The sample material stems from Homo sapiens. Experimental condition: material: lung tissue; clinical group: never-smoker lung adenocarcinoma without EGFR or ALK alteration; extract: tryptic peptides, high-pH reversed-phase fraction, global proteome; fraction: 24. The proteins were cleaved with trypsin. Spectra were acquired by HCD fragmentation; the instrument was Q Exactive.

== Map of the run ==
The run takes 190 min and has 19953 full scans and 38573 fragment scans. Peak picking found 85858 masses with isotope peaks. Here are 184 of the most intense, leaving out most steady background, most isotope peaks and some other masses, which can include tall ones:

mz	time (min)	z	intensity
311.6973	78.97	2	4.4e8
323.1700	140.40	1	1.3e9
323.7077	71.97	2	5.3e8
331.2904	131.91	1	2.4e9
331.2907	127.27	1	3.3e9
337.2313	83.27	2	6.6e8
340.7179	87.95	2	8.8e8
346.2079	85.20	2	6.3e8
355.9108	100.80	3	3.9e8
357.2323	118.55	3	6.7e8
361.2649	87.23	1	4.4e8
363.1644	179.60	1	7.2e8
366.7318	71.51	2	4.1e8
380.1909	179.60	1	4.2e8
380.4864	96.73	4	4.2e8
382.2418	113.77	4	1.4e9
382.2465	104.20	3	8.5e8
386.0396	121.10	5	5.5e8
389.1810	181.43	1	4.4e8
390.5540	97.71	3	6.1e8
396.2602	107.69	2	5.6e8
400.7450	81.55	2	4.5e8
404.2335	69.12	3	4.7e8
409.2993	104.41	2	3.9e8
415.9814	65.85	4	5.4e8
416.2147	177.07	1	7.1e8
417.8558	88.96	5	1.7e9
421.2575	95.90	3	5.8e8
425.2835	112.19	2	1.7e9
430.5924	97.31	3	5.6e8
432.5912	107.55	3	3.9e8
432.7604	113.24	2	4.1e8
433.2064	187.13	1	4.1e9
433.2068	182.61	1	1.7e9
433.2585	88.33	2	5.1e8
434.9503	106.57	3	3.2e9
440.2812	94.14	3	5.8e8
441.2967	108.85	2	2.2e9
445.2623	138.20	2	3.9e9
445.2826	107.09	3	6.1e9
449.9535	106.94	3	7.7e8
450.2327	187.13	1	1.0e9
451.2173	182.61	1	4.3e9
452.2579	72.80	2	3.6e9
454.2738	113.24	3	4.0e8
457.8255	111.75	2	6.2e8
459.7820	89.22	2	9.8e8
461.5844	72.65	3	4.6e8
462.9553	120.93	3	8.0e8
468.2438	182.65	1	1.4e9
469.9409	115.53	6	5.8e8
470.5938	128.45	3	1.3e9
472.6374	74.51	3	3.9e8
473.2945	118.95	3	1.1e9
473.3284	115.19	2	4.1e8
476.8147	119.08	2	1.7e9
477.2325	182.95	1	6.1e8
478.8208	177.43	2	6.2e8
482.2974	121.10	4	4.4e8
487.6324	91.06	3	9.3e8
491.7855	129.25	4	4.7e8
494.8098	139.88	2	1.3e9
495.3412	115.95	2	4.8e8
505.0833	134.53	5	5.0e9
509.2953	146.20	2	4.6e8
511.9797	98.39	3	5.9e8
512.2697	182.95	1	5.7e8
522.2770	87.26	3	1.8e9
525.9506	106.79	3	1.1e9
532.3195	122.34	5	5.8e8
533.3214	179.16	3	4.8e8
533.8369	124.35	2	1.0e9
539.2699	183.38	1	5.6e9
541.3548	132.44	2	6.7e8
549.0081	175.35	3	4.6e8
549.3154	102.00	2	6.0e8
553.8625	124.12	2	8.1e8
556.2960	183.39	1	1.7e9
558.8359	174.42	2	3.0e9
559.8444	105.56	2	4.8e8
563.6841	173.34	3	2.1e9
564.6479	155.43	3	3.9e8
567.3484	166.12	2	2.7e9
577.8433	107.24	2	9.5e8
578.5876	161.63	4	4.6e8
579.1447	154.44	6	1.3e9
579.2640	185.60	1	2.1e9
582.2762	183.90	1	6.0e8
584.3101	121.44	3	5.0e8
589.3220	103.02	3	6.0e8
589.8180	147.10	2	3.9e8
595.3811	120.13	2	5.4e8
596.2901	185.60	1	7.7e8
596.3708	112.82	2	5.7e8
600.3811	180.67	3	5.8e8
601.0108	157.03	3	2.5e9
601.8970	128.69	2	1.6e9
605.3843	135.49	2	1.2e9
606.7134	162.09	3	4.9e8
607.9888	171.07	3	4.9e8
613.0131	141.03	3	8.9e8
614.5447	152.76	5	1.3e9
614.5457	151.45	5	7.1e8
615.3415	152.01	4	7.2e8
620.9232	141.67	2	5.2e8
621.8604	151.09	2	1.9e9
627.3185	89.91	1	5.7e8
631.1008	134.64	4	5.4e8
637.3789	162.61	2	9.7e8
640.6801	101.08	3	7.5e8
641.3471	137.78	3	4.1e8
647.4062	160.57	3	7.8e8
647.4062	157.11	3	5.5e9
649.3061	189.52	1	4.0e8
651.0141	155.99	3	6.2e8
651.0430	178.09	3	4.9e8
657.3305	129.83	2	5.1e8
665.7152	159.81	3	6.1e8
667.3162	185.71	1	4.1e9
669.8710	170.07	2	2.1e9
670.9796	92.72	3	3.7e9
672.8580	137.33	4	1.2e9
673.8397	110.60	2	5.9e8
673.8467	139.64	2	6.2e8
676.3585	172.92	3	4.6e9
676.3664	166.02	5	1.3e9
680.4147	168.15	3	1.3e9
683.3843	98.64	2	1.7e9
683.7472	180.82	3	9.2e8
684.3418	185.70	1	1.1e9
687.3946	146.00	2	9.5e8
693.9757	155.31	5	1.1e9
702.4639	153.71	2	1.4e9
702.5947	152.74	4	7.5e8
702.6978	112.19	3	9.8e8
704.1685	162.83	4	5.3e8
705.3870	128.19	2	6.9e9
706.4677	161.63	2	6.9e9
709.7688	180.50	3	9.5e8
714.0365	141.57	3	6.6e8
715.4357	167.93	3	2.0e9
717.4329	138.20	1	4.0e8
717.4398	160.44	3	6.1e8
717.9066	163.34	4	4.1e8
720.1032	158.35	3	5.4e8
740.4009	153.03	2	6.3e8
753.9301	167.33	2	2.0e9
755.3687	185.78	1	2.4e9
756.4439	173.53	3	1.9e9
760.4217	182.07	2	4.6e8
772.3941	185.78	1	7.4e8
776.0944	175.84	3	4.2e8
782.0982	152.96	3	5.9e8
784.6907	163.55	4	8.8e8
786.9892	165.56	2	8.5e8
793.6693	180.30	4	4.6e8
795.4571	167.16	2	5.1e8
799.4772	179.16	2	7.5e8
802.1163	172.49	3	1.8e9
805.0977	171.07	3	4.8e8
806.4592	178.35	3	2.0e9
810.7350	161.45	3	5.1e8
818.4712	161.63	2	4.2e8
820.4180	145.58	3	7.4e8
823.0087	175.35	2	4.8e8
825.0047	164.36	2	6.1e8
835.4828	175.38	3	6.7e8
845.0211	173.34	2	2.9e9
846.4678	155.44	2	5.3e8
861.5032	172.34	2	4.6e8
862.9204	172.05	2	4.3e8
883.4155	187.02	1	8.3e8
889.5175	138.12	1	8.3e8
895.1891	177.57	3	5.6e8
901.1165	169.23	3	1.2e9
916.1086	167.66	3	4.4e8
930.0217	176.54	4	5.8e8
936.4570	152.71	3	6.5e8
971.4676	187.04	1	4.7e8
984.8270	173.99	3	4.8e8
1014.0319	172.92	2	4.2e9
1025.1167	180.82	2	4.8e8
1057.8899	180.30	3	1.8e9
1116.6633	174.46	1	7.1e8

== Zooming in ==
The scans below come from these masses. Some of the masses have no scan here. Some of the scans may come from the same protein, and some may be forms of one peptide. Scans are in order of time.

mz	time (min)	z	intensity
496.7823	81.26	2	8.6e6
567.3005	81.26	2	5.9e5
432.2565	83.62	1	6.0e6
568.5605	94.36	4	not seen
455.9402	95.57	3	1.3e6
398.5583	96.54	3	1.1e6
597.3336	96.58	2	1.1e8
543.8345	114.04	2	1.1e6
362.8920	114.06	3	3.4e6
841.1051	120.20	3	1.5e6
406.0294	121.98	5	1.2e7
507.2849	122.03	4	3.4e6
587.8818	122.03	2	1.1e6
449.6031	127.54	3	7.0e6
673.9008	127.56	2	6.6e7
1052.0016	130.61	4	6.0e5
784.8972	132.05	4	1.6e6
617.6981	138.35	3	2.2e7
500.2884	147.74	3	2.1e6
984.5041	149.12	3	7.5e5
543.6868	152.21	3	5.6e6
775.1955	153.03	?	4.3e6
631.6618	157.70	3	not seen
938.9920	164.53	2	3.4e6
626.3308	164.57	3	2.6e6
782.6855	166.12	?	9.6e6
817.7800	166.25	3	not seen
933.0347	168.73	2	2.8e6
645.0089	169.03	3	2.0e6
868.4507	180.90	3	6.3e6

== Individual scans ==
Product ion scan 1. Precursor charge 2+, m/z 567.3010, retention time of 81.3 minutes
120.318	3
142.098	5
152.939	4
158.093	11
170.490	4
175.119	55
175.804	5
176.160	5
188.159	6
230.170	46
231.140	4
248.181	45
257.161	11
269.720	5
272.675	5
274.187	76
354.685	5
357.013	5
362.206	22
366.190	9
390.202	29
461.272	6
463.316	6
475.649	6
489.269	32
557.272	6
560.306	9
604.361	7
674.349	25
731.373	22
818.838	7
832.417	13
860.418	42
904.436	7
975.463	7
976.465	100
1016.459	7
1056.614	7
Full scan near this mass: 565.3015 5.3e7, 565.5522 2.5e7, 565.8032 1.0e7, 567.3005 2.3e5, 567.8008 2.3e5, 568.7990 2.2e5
Call: (+229.16)-C(+57.02)VANGEVR, 99%
From: Serine palmitoyltransferase 2 (SPTLC2, O15270)
Marked peaks: 175.119 (y1), 274.187 (y2), 390.202 (b1), 489.269 (b2), 560.306 (b3), 674.349 (b4), 731.373 (b5), 860.418 (b6), 158.093 (y1-NH3), 257.161 (y2-NH3), 557.272 (y5-NH3), 362.206 (a1), 461.272 (a2), 832.417 (a6), 230.170 (intact tag)

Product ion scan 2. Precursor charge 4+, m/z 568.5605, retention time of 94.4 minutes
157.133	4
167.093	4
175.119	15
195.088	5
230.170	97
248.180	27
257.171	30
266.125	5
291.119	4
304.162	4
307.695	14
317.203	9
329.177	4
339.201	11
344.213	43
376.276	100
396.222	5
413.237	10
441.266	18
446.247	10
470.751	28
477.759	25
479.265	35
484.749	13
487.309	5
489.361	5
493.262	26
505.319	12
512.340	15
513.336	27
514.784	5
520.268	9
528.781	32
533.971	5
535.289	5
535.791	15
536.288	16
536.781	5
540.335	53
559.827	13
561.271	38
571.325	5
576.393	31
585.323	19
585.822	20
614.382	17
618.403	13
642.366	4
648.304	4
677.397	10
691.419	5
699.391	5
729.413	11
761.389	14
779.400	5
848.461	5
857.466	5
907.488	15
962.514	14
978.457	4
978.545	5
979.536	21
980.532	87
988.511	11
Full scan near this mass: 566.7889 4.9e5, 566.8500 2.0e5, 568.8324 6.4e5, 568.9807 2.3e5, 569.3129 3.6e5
Call: (+229.16)-NPVHNGHALLMQDTHK(+229.16) isolated at M+1, 99%
From: Bifunctional 3'-phosphoadenosine 5'-phosphosulfate synthase 1 (PAPSS1, O43252)
Marked peaks: 376.276 (y1), 513.336 (y2), 257.171 (y2^2), 614.382 (y3), 307.695 (y3^2), 729.413 (y4), 857.466 (y5), 988.511 (y6), 344.213 (b1), 441.266 (b2), 540.335 (b3), 677.397 (b4), 339.201 (b4^2), 396.222 (b5^2), 848.461 (b6), 493.262 (b7^2), 329.177 (b7^3), 528.781 (b8^2), 585.323 (b9^2), 484.749 (b7-NH3^2), 520.268 (b8-NH3^2), 512.340 (a3), 167.093 (internal GH-CO), 195.088 (internal GH), 266.125 (internal GHA), 230.170 (intact tag), 585.822 (b9^2 M+1)

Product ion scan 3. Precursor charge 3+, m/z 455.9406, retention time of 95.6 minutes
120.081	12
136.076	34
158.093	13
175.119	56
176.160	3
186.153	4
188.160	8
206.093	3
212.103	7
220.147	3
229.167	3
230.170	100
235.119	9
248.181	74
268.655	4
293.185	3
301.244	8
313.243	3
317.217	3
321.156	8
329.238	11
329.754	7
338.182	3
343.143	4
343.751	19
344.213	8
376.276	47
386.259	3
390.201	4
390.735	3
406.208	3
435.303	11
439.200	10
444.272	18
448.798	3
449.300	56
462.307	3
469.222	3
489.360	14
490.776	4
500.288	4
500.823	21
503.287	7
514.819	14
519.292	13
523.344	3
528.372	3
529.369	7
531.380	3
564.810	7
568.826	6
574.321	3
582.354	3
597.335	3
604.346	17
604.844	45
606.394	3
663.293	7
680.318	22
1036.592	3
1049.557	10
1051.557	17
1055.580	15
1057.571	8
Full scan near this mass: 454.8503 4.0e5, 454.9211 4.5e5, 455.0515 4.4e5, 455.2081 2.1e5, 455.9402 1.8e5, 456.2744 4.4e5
Call: (+229.16)-VK(+229.16)PNMYR, 98%
From: MAM domain-containing protein 2 (MAMDC2, Q7Z304)
Marked peaks: 175.119 (y1), 338.182 (y2), 469.222 (y3), 680.318 (y5), 519.292 (y6^2), 329.238 (b1), 343.751 (b2^2), 449.300 (b4^2), 514.819 (b5^2), 158.093 (y1-NH3), 321.156 (y2-NH3), 663.293 (y5-NH3), 301.244 (a1), 343.143 (internal PNM), 136.076 (Imm-Y), 230.170 (intact tag)

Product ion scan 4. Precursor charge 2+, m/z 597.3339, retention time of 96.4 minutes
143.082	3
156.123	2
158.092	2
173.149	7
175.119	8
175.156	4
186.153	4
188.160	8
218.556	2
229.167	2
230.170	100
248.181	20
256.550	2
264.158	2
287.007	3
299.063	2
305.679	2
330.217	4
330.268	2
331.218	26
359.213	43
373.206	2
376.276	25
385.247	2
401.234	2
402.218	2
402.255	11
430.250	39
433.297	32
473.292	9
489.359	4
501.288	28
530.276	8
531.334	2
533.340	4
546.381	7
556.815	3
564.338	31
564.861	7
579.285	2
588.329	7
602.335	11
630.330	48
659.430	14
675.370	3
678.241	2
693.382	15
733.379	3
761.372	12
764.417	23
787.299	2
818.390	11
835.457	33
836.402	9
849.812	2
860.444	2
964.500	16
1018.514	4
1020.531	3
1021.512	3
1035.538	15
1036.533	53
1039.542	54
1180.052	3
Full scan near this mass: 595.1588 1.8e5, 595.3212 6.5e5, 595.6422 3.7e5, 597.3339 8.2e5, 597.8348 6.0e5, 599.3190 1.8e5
Call: (+229.16)-EAAEMGK(+229.16), 99%
From: Elongation factor 1-alpha 1 (EEF1A1, P68104) (or a close relative)
Marked peaks: 376.276 (y1), 433.297 (y2), 564.338 (y3), 693.382 (y4), 764.417 (y5), 835.457 (y6), 359.213 (b1), 430.250 (b2), 501.288 (b3), 630.330 (b4), 761.372 (b5), 818.390 (b6), 675.370 (y4-H2O), 331.218 (a1), 402.255 (a2), 473.292 (a3), 602.335 (a4), 733.379 (a5), 588.329 (prec-H2O^2), 143.082 (internal AA), 230.170 (intact tag)

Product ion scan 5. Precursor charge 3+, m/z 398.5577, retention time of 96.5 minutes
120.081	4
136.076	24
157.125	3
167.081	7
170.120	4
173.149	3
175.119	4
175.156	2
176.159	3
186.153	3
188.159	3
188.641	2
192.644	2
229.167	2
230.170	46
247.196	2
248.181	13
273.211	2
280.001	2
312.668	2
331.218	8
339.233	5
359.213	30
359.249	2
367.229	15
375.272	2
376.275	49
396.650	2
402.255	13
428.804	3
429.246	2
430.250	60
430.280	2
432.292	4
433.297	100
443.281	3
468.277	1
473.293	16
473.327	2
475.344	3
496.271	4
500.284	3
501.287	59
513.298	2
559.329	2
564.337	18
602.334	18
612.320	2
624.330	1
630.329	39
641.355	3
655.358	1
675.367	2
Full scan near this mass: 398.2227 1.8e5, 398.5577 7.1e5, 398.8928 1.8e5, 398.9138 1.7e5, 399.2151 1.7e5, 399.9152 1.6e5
Same neutral mass as scan 4, in a different charge state and at about the same time. Recurring here: that scan's b1, b2, b3, b4, y1, y2 and y3.
Call: (+229.16)-EAAEMGK(+229.16), 99%
From: Elongation factor 1-alpha 1 (EEF1A1, P68104) (or a close relative)
Marked peaks: 376.275 (y1), 188.641 (y1^2), 433.297 (y2), 564.337 (y3), 359.213 (b1), 430.250 (b2), 501.287 (b3), 630.329 (b4), 359.249 (y1-NH3), 675.367 (y4-H2O), 612.320 (b4-H2O), 331.218 (a1), 402.255 (a2), 473.293 (a3), 602.334 (a4), 230.170 (intact tag)

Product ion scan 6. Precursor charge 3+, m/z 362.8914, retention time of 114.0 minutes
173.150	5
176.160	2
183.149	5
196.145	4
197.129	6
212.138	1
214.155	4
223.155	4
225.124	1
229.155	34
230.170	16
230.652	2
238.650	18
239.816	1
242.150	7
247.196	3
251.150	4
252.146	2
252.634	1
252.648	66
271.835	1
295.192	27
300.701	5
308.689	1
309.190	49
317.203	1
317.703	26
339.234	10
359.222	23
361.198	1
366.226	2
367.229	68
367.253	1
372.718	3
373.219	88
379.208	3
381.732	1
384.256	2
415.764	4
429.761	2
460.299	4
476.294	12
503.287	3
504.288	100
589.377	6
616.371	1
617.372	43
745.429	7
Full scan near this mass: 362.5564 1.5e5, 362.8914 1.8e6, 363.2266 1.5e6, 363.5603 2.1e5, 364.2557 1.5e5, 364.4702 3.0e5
Call: (+229.16)-HHLQIPI, 85%; else anything else, 15%
From: Glutathione S-transferase kappa 1 (GSTK1, Q9Y2Q3)
Marked peaks: 229.155 (y2), 367.229 (b1), 504.288 (b2), 252.648 (b2^2), 617.372 (b3), 309.190 (b3^2), 745.429 (b4), 373.219 (b4^2), 429.761 (b5^2), 339.234 (a1), 476.294 (a2), 589.377 (a3), 214.155 (internal LQ-CO), 223.155 (internal HL-CO), 242.150 (internal LQ), 251.150 (internal HL), 379.208 (internal HLQ), 230.170 (intact tag)

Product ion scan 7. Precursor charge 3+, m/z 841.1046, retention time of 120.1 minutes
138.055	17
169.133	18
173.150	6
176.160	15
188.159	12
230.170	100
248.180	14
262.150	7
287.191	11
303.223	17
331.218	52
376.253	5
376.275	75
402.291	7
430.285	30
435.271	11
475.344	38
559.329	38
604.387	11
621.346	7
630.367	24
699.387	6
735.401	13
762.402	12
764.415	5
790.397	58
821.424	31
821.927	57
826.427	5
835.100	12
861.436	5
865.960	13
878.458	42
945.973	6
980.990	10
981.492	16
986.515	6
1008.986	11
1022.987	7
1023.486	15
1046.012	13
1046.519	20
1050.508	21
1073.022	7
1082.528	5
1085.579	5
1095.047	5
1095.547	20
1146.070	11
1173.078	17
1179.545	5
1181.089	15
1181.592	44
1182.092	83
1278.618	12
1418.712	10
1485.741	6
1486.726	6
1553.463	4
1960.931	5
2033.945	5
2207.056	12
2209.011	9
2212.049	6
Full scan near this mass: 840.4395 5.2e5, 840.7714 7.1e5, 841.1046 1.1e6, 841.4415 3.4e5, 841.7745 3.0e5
Call: (+229.16)-TVEAC(+57.02)PVVRVEGDNC(+57.02)EVK(+229.16) isolated at M+2, 99%
From: Cation-independent mannose-6-phosphate receptor (IGF2R, P11717)
Marked peaks: 376.275 (y1), 475.344 (y2), 604.387 (y3), 764.415 (y4), 878.458 (y5), 1050.508 (y7), 1179.545 (y8), 1278.618 (y9), 980.990 (y15^2), 1095.047 (y17^2), 331.218 (b1), 430.285 (b2), 559.329 (b3), 630.367 (b4), 790.397 (b5), 986.515 (b7), 1085.579 (b8), 621.346 (b9^2), 735.401 (b11^2), 821.424 (b13^2), 1022.987 (b16^2), 861.436 (y5-NH3), 303.223 (a1), 402.291 (a2), 762.402 (a5), 230.170 (intact tag), 821.927 (b13^2 M+1), 981.492 (y15^2 M+1), 1023.486 (b16^2 M+1), 1095.547 (y17^2 M+1)

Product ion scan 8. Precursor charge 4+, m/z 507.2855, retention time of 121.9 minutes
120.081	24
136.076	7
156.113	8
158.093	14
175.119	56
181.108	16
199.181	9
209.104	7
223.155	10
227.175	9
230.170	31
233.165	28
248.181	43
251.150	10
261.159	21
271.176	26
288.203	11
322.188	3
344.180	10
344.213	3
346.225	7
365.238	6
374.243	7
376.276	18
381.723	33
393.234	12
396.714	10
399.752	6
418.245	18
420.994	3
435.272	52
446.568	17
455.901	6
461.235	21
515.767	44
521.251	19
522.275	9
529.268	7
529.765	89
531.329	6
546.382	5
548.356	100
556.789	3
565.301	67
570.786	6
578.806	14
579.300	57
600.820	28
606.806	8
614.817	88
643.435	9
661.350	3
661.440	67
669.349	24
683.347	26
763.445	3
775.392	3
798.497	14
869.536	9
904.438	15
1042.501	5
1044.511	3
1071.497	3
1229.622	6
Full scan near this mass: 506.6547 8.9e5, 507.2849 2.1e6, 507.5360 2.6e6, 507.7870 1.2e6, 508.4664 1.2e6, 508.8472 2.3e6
Call: (+229.16)-YEGGREHVAHLLFLR, 99%
From: Alpha-1-acid glycoprotein 2 (ORM2, P19652)
Marked peaks: 175.119 (y1), 288.203 (y2), 435.272 (y3), 548.356 (y4), 661.440 (y5), 798.497 (y6), 399.752 (y6^2), 869.536 (y7), 393.234 (b1), 522.275 (b2), 579.300 (b3), 396.714 (b5^2), 461.235 (b6^2), 529.765 (b7^2), 614.817 (b9^2), 683.347 (b10^2), 455.901 (b10^3), 158.093 (y1-NH3), 271.176 (y2-NH3), 418.245 (y3-NH3), 531.329 (y4-NH3), 775.392 (b5-NH3), 904.438 (b6-NH3), 521.251 (b7-NH3^2), 570.786 (b8-NH3^2), 365.238 (a1), 181.108 (internal AH-CO), 199.181 (internal LL-CO), 209.104 (internal AH), 223.155 (internal HL-CO), 227.175 (internal LL), 233.165 (internal LF-CO), 251.150 (internal HL), 261.159 (internal LF), 322.188 (internal AHL), 374.243 (internal LLF), 120.081 (Imm-F), 136.076 (Imm-Y), 230.170 (intact tag)

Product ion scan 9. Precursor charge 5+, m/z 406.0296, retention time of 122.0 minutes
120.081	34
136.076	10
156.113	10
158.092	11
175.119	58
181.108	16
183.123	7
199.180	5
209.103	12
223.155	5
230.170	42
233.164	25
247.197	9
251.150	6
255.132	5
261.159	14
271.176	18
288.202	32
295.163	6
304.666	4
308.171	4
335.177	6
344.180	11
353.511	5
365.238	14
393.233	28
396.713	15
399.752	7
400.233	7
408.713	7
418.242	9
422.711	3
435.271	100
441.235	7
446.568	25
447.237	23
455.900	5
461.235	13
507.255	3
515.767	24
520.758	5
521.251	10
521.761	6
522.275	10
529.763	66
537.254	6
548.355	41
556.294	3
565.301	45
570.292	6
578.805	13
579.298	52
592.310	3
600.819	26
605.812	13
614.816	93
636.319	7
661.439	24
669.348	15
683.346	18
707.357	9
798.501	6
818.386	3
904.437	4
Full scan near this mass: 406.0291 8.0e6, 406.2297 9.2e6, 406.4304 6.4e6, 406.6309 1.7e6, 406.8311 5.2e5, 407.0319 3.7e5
The same neutral mass as scan 8, in a different charge state and at about the same time. Shared peaks include scan 8's b10^3, y1, y2, y3, y4, y5, y6 and y6^2.
Call: (+229.16)-YEGGREHVAHLLFLR, 99%
From: Alpha-1-acid glycoprotein 2 (ORM2, P19652)
Marked peaks: 175.119 (y1), 288.202 (y2), 435.271 (y3), 548.355 (y4), 661.439 (y5), 798.501 (y6), 399.752 (y6^2), 393.233 (b1), 522.275 (b2), 579.298 (b3), 636.319 (b4), 396.713 (b5^2), 461.235 (b6^2), 529.763 (b7^2), 353.511 (b7^3), 614.816 (b9^2), 683.346 (b10^2), 455.900 (b10^3), 158.092 (y1-NH3), 271.176 (y2-NH3), 418.242 (y3-NH3), 904.437 (b6-NH3), 520.758 (b7-H2O^2), 521.251 (b7-NH3^2), 570.292 (b8-H2O^2), 605.812 (b9-H2O^2), 365.238 (a1), 181.108 (internal AH-CO), 209.103 (internal AH), 223.155 (internal HL-CO), 233.164 (internal LF-CO), 251.150 (internal HL), 261.159 (internal LF), 308.171 (internal HVA), 120.081 (Imm-F), 136.076 (Imm-Y), 230.170 (intact tag)

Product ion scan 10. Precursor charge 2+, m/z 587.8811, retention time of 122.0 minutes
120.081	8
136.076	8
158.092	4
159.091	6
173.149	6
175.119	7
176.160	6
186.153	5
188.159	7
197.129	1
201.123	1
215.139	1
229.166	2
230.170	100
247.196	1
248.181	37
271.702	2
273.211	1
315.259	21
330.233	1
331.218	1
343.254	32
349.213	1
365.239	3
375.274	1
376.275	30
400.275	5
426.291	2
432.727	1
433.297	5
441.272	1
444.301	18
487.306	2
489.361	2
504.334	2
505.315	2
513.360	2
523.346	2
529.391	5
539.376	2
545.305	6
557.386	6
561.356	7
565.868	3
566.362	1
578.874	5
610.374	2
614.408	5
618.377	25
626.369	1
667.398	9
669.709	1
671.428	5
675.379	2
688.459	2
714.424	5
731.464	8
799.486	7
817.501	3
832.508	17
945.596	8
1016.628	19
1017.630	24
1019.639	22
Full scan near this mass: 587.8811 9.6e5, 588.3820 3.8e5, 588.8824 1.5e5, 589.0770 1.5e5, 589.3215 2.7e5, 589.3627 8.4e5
Call: (+229.16)-LTLGGQK(+229.16), 99%
From: Profilin-1 (PFN1, P07737)
Marked peaks: 376.275 (y1), 504.334 (y2), 561.356 (y3), 618.377 (y4), 731.464 (y5), 832.508 (y6), 343.254 (b1), 444.301 (b2), 557.386 (b3), 614.408 (b4), 671.428 (b5), 799.486 (b6), 487.306 (y2-NH3), 426.291 (b2-H2O), 539.376 (b3-H2O), 315.259 (a1), 529.391 (a3), 578.874 (prec-H2O^2), 230.170 (intact tag)

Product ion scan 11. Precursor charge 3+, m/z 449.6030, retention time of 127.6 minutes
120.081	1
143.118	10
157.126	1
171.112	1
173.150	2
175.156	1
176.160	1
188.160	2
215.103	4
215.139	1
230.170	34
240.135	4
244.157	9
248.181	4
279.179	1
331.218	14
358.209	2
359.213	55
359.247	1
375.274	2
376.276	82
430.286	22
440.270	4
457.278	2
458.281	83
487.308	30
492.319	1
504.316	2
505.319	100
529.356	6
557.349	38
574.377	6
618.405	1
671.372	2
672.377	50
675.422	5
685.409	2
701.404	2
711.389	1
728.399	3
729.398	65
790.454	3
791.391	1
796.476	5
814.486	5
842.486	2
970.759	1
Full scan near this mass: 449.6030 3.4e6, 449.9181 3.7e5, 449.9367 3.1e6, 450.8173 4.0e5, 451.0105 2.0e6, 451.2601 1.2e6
Call: (+229.16)-EVVDGLEK(+229.16), 99%
From: Catechol O-methyltransferase (COMT, P21964)
Marked peaks: 376.276 (y1), 505.319 (y2), 618.405 (y3), 675.422 (y4), 790.454 (y5), 359.213 (b1), 458.281 (b2), 557.349 (b3), 672.377 (b4), 729.398 (b5), 842.486 (b6), 359.247 (y1-NH3), 487.308 (y2-H2O), 244.157 (y2-H2O^2), 440.270 (b2-H2O), 711.389 (b5-H2O), 331.218 (a1), 430.286 (a2), 529.356 (a3), 701.404 (a5), 814.486 (a6), 143.118 (internal GL-CO), 171.112 (internal GL), 215.103 (internal VD), 230.170 (intact tag)

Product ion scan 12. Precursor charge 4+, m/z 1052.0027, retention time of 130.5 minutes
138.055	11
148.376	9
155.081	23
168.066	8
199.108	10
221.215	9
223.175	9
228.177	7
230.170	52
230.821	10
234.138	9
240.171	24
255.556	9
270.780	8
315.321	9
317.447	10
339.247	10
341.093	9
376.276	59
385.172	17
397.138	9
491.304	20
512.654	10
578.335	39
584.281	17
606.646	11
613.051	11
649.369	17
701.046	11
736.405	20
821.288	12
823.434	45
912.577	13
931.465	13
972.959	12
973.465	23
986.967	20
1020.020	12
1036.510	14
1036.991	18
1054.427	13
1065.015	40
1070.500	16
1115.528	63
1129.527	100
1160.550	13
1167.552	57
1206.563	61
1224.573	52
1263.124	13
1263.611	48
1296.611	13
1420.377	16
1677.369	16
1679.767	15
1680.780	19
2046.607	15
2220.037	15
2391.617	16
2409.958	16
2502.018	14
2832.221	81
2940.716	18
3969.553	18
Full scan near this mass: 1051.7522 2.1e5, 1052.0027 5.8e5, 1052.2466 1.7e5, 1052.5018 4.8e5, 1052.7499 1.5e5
Call: (+229.16)-AYTGFSSNSERGTEAGQVGEPGIPTGEAGPSC(+57.02)SSASDK(+229.16) isolated at M+1, 90%
From: Protein phosphatase 1G (PPM1G, O15355)
Marked peaks: 376.276 (y1), 491.304 (y2), 578.335 (y3), 649.369 (y4), 736.405 (y5), 823.434 (y6), 1070.500 (y8), 1167.552 (y9), 584.281 (y9^2), 1224.573 (y10), 1679.767 (y15), 986.967 (b17^2), 1036.510 (b18^2), 1065.015 (b19^2), 1129.527 (b20^2), 1206.563 (b22^2), 1263.124 (b23^2), 155.081 (internal PG), 199.108 (internal PT), 385.172 (internal PTGE), 230.170 (intact tag), 1680.780 (y15 M+1)

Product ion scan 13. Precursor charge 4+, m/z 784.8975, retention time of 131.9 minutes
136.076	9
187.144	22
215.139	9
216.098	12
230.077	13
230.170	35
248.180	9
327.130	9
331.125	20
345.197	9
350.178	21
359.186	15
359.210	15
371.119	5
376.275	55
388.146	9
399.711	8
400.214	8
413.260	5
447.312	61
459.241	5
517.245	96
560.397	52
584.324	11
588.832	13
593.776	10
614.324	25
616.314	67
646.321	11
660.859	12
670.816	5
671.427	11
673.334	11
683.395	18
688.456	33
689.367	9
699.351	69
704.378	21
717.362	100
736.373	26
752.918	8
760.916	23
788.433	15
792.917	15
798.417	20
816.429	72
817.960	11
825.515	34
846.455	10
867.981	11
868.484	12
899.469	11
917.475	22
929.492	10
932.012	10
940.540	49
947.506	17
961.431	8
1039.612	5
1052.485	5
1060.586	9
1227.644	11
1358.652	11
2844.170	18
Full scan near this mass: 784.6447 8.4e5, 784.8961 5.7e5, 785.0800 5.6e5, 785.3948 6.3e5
Call: (+229.16)-DGDVTVTNDGATILSM(+15.99)M(+15.99)DVDHQIAK(+229.16), 99%
From: T-complex protein 1 subunit epsilon (CCT5, P48643)
Marked peaks: 376.275 (y1), 447.312 (y2), 560.397 (y3), 688.456 (y4), 825.515 (y5), 413.260 (y5^2), 940.540 (y6), 1039.612 (y7), 345.197 (b1), 517.245 (b3), 616.314 (b4), 717.362 (b5), 816.429 (b6), 917.475 (b7), 671.427 (y4-NH3), 699.351 (b5-H2O), 798.417 (b6-H2O), 899.469 (b7-H2O), 689.367 (a5), 788.433 (a6), 187.144 (internal TI-CO), 215.139 (internal TI), 216.098 (internal TN), 230.077 (internal ND), 331.125 (internal TND), 388.146 (internal TNDG), 230.170 (intact tag)

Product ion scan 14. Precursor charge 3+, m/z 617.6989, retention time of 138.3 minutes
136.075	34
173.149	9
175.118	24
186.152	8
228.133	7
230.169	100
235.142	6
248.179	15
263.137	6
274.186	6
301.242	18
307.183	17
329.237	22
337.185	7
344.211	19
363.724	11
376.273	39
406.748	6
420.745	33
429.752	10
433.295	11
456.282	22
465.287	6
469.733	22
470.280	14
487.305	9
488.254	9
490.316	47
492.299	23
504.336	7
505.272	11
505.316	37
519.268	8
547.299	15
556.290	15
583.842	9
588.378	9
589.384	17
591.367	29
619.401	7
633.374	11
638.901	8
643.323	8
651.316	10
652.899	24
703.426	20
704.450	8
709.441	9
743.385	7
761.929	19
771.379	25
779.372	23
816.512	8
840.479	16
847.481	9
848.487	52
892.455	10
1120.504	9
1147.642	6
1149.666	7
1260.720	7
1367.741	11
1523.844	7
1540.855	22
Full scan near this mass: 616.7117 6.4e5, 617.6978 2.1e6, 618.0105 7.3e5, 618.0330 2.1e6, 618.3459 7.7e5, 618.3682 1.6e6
Call: (+229.16)-VYVINK(+229.16)EIC(+57.02)VR, 90%
From: Microfibrillar-associated protein 2 (MFAP2, P55001)
Marked peaks: 175.118 (y1), 274.186 (y2), 547.299 (y4), 1147.642 (y7), 1260.720 (y8), 761.929 (y10^2), 329.237 (b1), 492.299 (b2), 591.367 (b3), 704.450 (b4), 588.378 (b6^2), 652.899 (b7^2), 709.441 (b8^2), 301.242 (a1), 136.075 (Imm-Y), 230.169 (intact tag)
Looks chimeric with: (+229.16)-NPDSQYGELIEK(+229.16) (3+, m/z 617.66): 376.273 (y1), 505.316 (y2), 556.290 (b3), 643.323 (b4), 771.379 (b5), 1120.504 (b8)

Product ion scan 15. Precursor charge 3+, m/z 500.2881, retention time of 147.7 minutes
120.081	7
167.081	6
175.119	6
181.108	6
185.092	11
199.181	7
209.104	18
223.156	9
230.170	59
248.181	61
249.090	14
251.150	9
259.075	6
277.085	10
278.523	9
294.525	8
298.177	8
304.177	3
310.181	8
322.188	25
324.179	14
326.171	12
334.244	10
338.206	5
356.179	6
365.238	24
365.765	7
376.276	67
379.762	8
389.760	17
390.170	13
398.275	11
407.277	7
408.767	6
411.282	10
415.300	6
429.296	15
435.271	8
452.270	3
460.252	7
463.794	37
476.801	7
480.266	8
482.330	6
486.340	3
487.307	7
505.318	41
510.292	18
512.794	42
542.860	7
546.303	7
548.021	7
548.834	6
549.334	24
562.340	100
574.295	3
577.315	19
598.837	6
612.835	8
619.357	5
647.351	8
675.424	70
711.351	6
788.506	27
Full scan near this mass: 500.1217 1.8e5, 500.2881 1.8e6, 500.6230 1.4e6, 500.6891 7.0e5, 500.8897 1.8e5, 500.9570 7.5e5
Call: M(+15.99)ELLAHLLGEK(+229.16), 99%
From: Glutathione S-transferase kappa 1 (GSTK1, Q9Y2Q3)
Marked peaks: 376.276 (y1), 505.318 (y2), 562.340 (y3), 675.424 (y4), 788.506 (y5), 277.085 (b2), 390.170 (b3), 574.295 (b5), 711.351 (b6), 356.179 (b6^2), 487.307 (y2-H2O), 259.075 (b2-H2O), 326.171 (b3-CH4SO), 510.292 (b5-CH4SO), 647.351 (b6-CH4SO), 249.090 (a2), 322.188 (internal LAH), 435.271 (internal LLAH), 230.170 (intact tag)

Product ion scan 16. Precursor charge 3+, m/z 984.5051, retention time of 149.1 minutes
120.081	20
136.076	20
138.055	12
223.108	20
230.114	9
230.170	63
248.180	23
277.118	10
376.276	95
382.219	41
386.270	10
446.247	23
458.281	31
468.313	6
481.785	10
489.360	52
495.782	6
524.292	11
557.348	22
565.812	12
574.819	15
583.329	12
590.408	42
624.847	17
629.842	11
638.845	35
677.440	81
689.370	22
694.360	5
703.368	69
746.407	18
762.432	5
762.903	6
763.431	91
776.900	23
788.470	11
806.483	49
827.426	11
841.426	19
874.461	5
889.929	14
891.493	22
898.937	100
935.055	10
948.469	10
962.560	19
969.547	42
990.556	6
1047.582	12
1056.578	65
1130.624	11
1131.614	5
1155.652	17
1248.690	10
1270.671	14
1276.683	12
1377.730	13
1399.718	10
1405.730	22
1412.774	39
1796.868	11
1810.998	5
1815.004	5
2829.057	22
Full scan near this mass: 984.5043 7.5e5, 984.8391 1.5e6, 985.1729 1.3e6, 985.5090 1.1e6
Call: (+229.16)-RVYDQVGTQEFEDVSYESTLK(+229.16), 99%
From: Thimet oligopeptidase (THOP1, P52888)
Marked peaks: 376.276 (y1), 489.360 (y2), 590.408 (y3), 677.440 (y4), 806.483 (y5), 969.547 (y6), 1056.578 (y7), 1155.652 (y8), 1270.671 (y9), 1399.718 (y10), 386.270 (b1), 763.431 (b4), 382.219 (b4^2), 891.493 (b5), 446.247 (b5^2), 990.556 (b6), 495.782 (b6^2), 1047.582 (b7), 524.292 (b7^2), 574.819 (b8^2), 1276.683 (b9), 638.845 (b9^2), 1405.730 (b10), 703.368 (b10^2), 776.900 (b11^2), 841.426 (b12^2), 1796.868 (b13), 898.937 (b13^2), 948.469 (b14^2), 788.470 (y5-H2O), 468.313 (b2-NH3), 746.407 (b4-NH3), 874.461 (b5-NH3), 1130.624 (b8-H2O), 565.812 (b8-H2O^2), 629.842 (b9-H2O^2), 694.360 (b10-H2O^2), 889.929 (b13-H2O^2), 962.560 (a6), 1248.690 (a9), 1377.730 (a10), 230.114 (internal TQ), 277.118 (internal EF), 120.081 (Imm-F), 136.076 (Imm-Y), 230.170 (intact tag)

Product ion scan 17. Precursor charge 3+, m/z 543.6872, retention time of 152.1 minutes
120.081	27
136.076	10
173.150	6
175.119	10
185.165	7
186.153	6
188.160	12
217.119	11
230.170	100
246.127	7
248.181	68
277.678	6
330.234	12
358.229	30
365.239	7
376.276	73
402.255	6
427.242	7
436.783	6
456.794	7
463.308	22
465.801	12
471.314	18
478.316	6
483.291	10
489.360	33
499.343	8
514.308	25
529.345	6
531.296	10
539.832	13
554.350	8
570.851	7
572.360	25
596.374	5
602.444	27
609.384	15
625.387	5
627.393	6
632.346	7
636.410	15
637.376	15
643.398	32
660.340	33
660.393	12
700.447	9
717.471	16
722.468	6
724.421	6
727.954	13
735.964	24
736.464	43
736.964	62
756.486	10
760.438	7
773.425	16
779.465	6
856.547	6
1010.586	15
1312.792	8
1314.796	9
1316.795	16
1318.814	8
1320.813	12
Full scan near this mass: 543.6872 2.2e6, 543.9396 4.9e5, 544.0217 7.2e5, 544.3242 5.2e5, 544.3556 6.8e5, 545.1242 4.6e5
Call: (+229.16)-QLTALRDLIK(+229.16), 99%
From: Arf-GAP with SH3 domain, ANK repeat and PH domain-containing protein 1 (ASAP1, Q9ULH1)
Marked peaks: 376.276 (y1), 489.360 (y2), 602.444 (y3), 717.471 (y4), 636.410 (y9^2), 358.229 (b1), 471.314 (b2), 572.360 (b3), 643.398 (b4), 756.486 (b5), 456.794 (b6^2), 514.308 (b7^2), 570.851 (b8^2), 627.393 (b9^2), 700.447 (y4-NH3), 856.547 (y5-NH3), 554.350 (b3-H2O), 625.387 (b4-H2O), 1010.586 (b7-NH3), 330.234 (a1), 230.170 (intact tag)

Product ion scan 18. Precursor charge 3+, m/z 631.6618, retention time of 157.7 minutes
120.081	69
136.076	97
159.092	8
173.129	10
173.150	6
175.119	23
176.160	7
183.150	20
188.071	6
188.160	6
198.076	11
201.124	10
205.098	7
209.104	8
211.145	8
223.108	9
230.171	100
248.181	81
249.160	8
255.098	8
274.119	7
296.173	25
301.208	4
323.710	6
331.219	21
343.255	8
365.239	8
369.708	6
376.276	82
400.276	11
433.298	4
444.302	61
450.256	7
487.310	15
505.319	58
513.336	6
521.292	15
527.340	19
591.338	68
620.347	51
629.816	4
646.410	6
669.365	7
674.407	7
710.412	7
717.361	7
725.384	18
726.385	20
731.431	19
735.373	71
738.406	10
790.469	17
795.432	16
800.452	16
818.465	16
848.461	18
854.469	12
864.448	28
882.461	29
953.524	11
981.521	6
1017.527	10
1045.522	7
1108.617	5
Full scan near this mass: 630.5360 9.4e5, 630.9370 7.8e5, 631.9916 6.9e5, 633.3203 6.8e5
Call: (+229.16)-TLM(+15.99)FGSYLDDEK(+229.16), 99%
From: Alpha-1-acid glycoprotein 2 (ORM2, P19652)
Marked peaks: 376.276 (y1), 505.319 (y2), 620.347 (y3), 735.373 (y4), 848.461 (y5), 331.219 (b1), 444.302 (b2), 591.338 (b3), 738.406 (b4), 795.432 (b5), 882.461 (b6), 1045.522 (b7), 487.310 (y2-H2O), 717.361 (y4-H2O), 527.340 (b3-CH4SO), 674.407 (b4-CH4SO), 731.431 (b5-CH4SO), 818.465 (b6-CH4SO), 864.448 (b6-H2O), 981.521 (b7-CH4SO), 710.412 (a4), 854.469 (a6), 1017.527 (a7), 205.098 (internal FG), 120.081 (Imm-F), 136.076 (Imm-Y), 230.171 (intact tag)

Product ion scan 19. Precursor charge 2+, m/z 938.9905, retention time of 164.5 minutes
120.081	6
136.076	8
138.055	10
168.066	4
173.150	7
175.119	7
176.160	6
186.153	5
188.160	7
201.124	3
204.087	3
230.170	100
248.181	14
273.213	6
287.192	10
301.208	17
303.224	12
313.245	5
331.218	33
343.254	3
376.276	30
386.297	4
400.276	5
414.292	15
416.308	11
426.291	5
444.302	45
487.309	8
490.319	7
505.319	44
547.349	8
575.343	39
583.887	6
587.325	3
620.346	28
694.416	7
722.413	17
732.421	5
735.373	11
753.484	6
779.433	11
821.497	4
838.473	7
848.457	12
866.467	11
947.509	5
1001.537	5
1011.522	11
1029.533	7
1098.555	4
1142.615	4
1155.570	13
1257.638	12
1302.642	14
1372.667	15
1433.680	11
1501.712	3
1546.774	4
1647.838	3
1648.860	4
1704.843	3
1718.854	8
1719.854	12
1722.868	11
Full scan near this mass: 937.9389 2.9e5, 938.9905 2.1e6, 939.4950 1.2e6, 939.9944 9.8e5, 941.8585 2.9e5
Relative to scan 18, this peptide measures about 16.00 Da lighter. Shared peaks include that scan's b1, b2, y1, y2, y3, y4 and y5. Shifted by that mass: that scan's b3 to 575.343, b4 to 722.413, b5 to 779.433, b6 to 866.467, b7 to 1029.533.
Call: (+229.16)-TLMFGSYLDDEK(+229.16), 99%
From: Alpha-1-acid glycoprotein 2 (ORM2, P19652)
Marked peaks: 376.276 (y1), 505.319 (y2), 620.346 (y3), 735.373 (y4), 848.457 (y5), 1011.522 (y6), 1098.555 (y7), 1155.570 (y8), 1302.642 (y9), 1433.680 (y10), 1546.774 (y11), 331.218 (b1), 444.302 (b2), 575.343 (b3), 722.413 (b4), 779.433 (b5), 866.467 (b6), 1029.533 (b7), 1142.615 (b8), 1257.638 (b9), 1372.667 (b10), 1501.712 (b11), 487.309 (y2-H2O), 426.291 (b2-H2O), 303.224 (a1), 416.308 (a2), 547.349 (a3), 694.416 (a4), 838.473 (a6), 1001.537 (a7), 120.081 (Imm-F), 136.076 (Imm-Y), 230.170 (intact tag)

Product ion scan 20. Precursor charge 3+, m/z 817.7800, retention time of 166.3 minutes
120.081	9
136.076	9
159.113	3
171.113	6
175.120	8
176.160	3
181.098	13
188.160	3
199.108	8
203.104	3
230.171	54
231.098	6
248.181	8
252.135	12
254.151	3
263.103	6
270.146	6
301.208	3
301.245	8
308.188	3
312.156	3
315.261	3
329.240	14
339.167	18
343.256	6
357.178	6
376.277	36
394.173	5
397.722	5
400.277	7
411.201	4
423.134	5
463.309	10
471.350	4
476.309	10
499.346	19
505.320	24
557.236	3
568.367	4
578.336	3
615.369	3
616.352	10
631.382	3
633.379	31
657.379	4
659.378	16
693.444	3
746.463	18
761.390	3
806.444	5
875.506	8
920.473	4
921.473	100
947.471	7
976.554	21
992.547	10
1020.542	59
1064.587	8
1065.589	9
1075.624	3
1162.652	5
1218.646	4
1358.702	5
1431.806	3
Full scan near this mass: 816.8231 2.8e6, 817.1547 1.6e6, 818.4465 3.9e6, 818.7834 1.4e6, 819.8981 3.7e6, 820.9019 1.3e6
Call: (+229.16)-LGVC(+57.02)FDVPTASVTEIQEK(+229.16), 99%
From: Nucleolar RNA helicase 2 (DDX21, Q9NR30)
Marked peaks: 376.277 (y1), 505.320 (y2), 633.379 (y3), 746.463 (y4), 875.506 (y5), 976.554 (y6), 1075.624 (y7), 1162.652 (y8), 1431.806 (y11), 343.256 (b1), 400.277 (b2), 499.346 (b3), 659.378 (b4), 806.444 (b5), 921.473 (b6), 1020.542 (b7), 1218.646 (b9), 615.369 (y3-H2O), 616.352 (y3-NH3), 308.188 (y3-H2O^2), 1358.702 (b11-H2O), 315.261 (a1), 471.350 (a3), 631.382 (a4), 992.547 (a7), 171.113 (internal PT-CO), 181.098 (internal PT-H2O), 199.108 (internal PT), 203.104 (internal TE-CO), 231.098 (internal TE), 252.135 (internal PTA-H2O), 263.103 (internal FD), 270.146 (internal PTA), 312.156 (internal DVP), 357.178 (internal PTAS), 423.134 (internal C(+57.02)FD), 120.081 (Imm-F), 230.171 (intact tag)

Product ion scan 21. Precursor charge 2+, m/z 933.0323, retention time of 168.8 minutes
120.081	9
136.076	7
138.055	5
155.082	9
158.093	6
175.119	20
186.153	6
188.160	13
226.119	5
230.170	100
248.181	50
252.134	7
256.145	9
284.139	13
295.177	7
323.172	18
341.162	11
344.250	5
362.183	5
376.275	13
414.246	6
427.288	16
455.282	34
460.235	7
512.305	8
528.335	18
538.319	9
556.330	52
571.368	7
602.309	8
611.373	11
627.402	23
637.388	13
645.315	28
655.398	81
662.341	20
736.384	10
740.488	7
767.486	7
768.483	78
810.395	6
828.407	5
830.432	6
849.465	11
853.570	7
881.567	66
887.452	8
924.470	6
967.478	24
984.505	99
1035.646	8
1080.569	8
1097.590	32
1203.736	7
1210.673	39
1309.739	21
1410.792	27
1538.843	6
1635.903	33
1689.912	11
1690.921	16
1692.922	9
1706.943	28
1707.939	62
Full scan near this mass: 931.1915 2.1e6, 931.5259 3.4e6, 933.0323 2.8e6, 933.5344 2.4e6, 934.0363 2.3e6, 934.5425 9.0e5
Call: (+229.16)-PQTVILPGPAPWGFR, 99%
From: PDZ and LIM domain protein 3 (PDLIM3, Q53GG5)
Marked peaks: 175.119 (y1), 662.341 (y5), 830.432 (y7), 887.452 (y8), 984.505 (y9), 1097.590 (y10), 1210.673 (y11), 1309.739 (y12), 1410.792 (y13), 1538.843 (y14), 455.282 (b2), 556.330 (b3), 655.398 (b4), 768.483 (b5), 881.567 (b6), 1035.646 (b8), 1203.736 (b10), 158.093 (y1-NH3), 362.183 (y3-NH3), 645.315 (y5-NH3), 967.478 (y9-NH3), 1080.569 (y10-NH3), 538.319 (b3-H2O), 637.388 (b4-H2O), 427.288 (a2), 528.335 (a3), 627.402 (a4), 740.488 (a5), 853.570 (a6), 155.082 (internal PG), 226.119 (internal GPA), 252.134 (internal PGP), 256.145 (internal PW-CO), 284.139 (internal PW), 323.172 (internal PGPA), 341.162 (internal PWG), 120.081 (Imm-F), 230.170 (intact tag)

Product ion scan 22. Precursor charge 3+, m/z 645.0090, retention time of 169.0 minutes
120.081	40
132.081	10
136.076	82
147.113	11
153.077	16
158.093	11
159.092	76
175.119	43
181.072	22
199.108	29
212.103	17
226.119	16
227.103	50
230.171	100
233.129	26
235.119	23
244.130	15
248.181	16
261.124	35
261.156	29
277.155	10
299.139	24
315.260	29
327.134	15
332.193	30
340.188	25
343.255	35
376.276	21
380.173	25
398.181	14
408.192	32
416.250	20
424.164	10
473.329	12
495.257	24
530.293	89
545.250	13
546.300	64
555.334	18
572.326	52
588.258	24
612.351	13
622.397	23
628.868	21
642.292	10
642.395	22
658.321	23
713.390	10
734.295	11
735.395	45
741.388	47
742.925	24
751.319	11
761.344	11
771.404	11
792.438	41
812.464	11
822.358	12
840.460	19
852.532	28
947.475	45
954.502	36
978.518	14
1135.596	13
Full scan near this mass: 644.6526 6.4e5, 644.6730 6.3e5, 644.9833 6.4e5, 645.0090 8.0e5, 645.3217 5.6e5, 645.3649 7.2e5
Call: (+229.16)-WNPNVNWFVGGGSIR isolated at M+1, 99%
From: MAM domain-containing protein 2 (MAMDC2, Q7Z304)
Marked peaks: 175.119 (y1), 546.300 (y6), 792.438 (y8), 978.518 (y9), 416.250 (b1), 530.293 (b2), 741.388 (b4), 840.460 (b5), 954.502 (b6), 158.093 (y1-NH3), 713.390 (a4), 812.464 (a5), 120.081 (Imm-F), 159.092 (Imm-W), 230.171 (intact tag)

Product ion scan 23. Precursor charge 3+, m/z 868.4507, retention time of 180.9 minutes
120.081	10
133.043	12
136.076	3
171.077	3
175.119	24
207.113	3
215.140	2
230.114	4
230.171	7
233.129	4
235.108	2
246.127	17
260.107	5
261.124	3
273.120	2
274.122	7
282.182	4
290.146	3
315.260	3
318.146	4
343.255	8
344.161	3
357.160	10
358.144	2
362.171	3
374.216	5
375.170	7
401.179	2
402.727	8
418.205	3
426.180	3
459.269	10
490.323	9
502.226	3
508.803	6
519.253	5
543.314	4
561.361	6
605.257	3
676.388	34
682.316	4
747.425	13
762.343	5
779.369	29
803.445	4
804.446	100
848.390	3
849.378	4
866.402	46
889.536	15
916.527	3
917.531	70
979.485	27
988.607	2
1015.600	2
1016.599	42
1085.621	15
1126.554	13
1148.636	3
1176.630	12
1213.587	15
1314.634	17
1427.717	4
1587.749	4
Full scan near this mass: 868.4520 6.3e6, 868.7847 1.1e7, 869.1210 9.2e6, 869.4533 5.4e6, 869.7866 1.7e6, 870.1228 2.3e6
Call: (+229.16)-LFADAGLVC(+57.02)ITSFISPYTQDR, 99%
From: Bifunctional 3'-phosphoadenosine 5'-phosphosulfate synthase 1 (PAPSS1, O43252)
Marked peaks: 175.119 (y1), 290.146 (y2), 418.205 (y3), 519.253 (y4), 682.316 (y5), 779.369 (y6), 866.402 (y7), 979.485 (y8), 1126.554 (y9), 1213.587 (y10), 1314.634 (y11), 1427.717 (y12), 1587.749 (y13), 343.255 (b1), 490.323 (b2), 561.361 (b3), 676.388 (b4), 747.425 (b5), 804.446 (b6), 917.531 (b7), 1016.599 (b8), 1176.630 (b9), 273.120 (y2-NH3), 401.179 (y3-NH3), 502.226 (y4-NH3), 762.343 (y6-NH3), 848.390 (y7-H2O), 849.378 (y7-NH3), 315.260 (a1), 889.536 (a7), 988.607 (a8), 1148.636 (a9), 207.113 (internal SF-CO), 215.140 (internal IT), 230.114 (internal TQ), 233.129 (internal PY-CO), 235.108 (internal SF), 246.127 (internal C(+57.02)I-CO), 260.107 (internal VC(+57.02)), 261.124 (internal PY), 274.122 (internal C(+57.02)I), 344.161 (internal PYT-H2O), 357.160 (internal C(+57.02)IT-H2O), 362.171 (internal PYT), 375.170 (internal C(+57.02)IT), 605.257 (internal PYTQD), 120.081 (Imm-F), 133.043 (Imm-C(cam)), 136.076 (Imm-Y), 230.171 (intact tag)

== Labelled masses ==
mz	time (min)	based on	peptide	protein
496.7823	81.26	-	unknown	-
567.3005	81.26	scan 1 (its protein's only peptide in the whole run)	(+229.16)-C(+57.02)VANGEVR	SPTLC2 (rests on one peptide)
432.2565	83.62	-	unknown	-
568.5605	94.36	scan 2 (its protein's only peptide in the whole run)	(+229.16)-NPVHNGHALLMQDTHK(+229.16) isolated at M+1	PAPSS1 (rests on one peptide)
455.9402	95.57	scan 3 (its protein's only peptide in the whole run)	(+229.16)-VK(+229.16)PNMYR	MAMDC2 (rests on one peptide)
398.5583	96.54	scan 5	(+229.16)-EAAEMGK(+229.16)	EEF1A1 (or a close relative)
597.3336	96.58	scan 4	(+229.16)-EAAEMGK(+229.16)	EEF1A1 (or a close relative)
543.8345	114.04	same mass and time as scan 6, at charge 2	(+229.16)-HHLQIPI	GSTK1
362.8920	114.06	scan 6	(+229.16)-HHLQIPI	GSTK1
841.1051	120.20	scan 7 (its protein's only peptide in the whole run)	(+229.16)-TVEAC(+57.02)PVVRVEGDNC(+57.02)EVK(+229.16) isolated at M+2	IGF2R (rests on one peptide)
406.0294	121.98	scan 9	(+229.16)-YEGGREHVAHLLFLR	ORM2
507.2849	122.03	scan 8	(+229.16)-YEGGREHVAHLLFLR	ORM2
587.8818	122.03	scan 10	(+229.16)-LTLGGQK(+229.16)	PFN1
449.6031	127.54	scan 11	(+229.16)-EVVDGLEK(+229.16)	COMT
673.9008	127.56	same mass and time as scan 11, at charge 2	(+229.16)-EVVDGLEK(+229.16)	COMT
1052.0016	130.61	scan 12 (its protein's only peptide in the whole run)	(+229.16)-AYTGFSSNSERGTEAGQVGEPGIPTGEAGPSC(+57.02)SSASDK(+229.16) isolated at M+1	PPM1G (rests on one peptide)
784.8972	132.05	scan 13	(+229.16)-DGDVTVTNDGATILSM(+15.99)M(+15.99)DVDHQIAK(+229.16)	CCT5
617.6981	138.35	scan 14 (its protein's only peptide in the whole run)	(+229.16)-VYVINK(+229.16)EIC(+57.02)VR	MFAP2 (rests on one peptide)
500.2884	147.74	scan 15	M(+15.99)ELLAHLLGEK(+229.16)	GSTK1
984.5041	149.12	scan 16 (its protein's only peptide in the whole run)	(+229.16)-RVYDQVGTQEFEDVSYESTLK(+229.16)	THOP1 (rests on one peptide)
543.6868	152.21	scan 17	(+229.16)-QLTALRDLIK(+229.16)	ASAP1
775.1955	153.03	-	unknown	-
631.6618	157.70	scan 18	(+229.16)-TLM(+15.99)FGSYLDDEK(+229.16)	ORM2
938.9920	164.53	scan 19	(+229.16)-TLMFGSYLDDEK(+229.16)	ORM2
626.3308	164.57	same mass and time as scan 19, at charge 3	(+229.16)-TLMFGSYLDDEK(+229.16)	ORM2
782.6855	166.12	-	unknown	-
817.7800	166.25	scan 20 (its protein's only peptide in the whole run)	(+229.16)-LGVC(+57.02)FDVPTASVTEIQEK(+229.16)	DDX21 (rests on one peptide)
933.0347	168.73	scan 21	(+229.16)-PQTVILPGPAPWGFR	PDLIM3
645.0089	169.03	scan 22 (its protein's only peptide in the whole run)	(+229.16)-WNPNVNWFVGGGSIR isolated at M+1	MAMDC2 (rests on one peptide)
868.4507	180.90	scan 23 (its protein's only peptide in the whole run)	(+229.16)-LFADAGLVC(+57.02)ITSFISPYTQDR	PAPSS1 (rests on one peptide)

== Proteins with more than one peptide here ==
- Scans 2 and 23: 2 peptides of Bifunctional 3'-phosphoadenosine 5'-phosphosulfate synthase 1 (PAPSS1, O43252). These scans cover residues 119-139 and 422-437 of its 624 residues.
- Scans 3 and 22: 2 peptides of MAM domain-containing protein 2 (MAMDC2, Q7Z304). These scans cover residues 184-198 and 365-371 of its 686 residues.
- Scans 6 and 15: 2 peptides of Glutathione S-transferase kappa 1 (GSTK1, Q9Y2Q3). These scans cover residues 75-81 and 203-213 of its 226 residues.
- Scans 8, 9, 18 and 19: 2 peptides of Alpha-1-acid glycoprotein 2 (ORM2, P19652). These scans cover residues 109-123 and 127-138 of its 201 residues.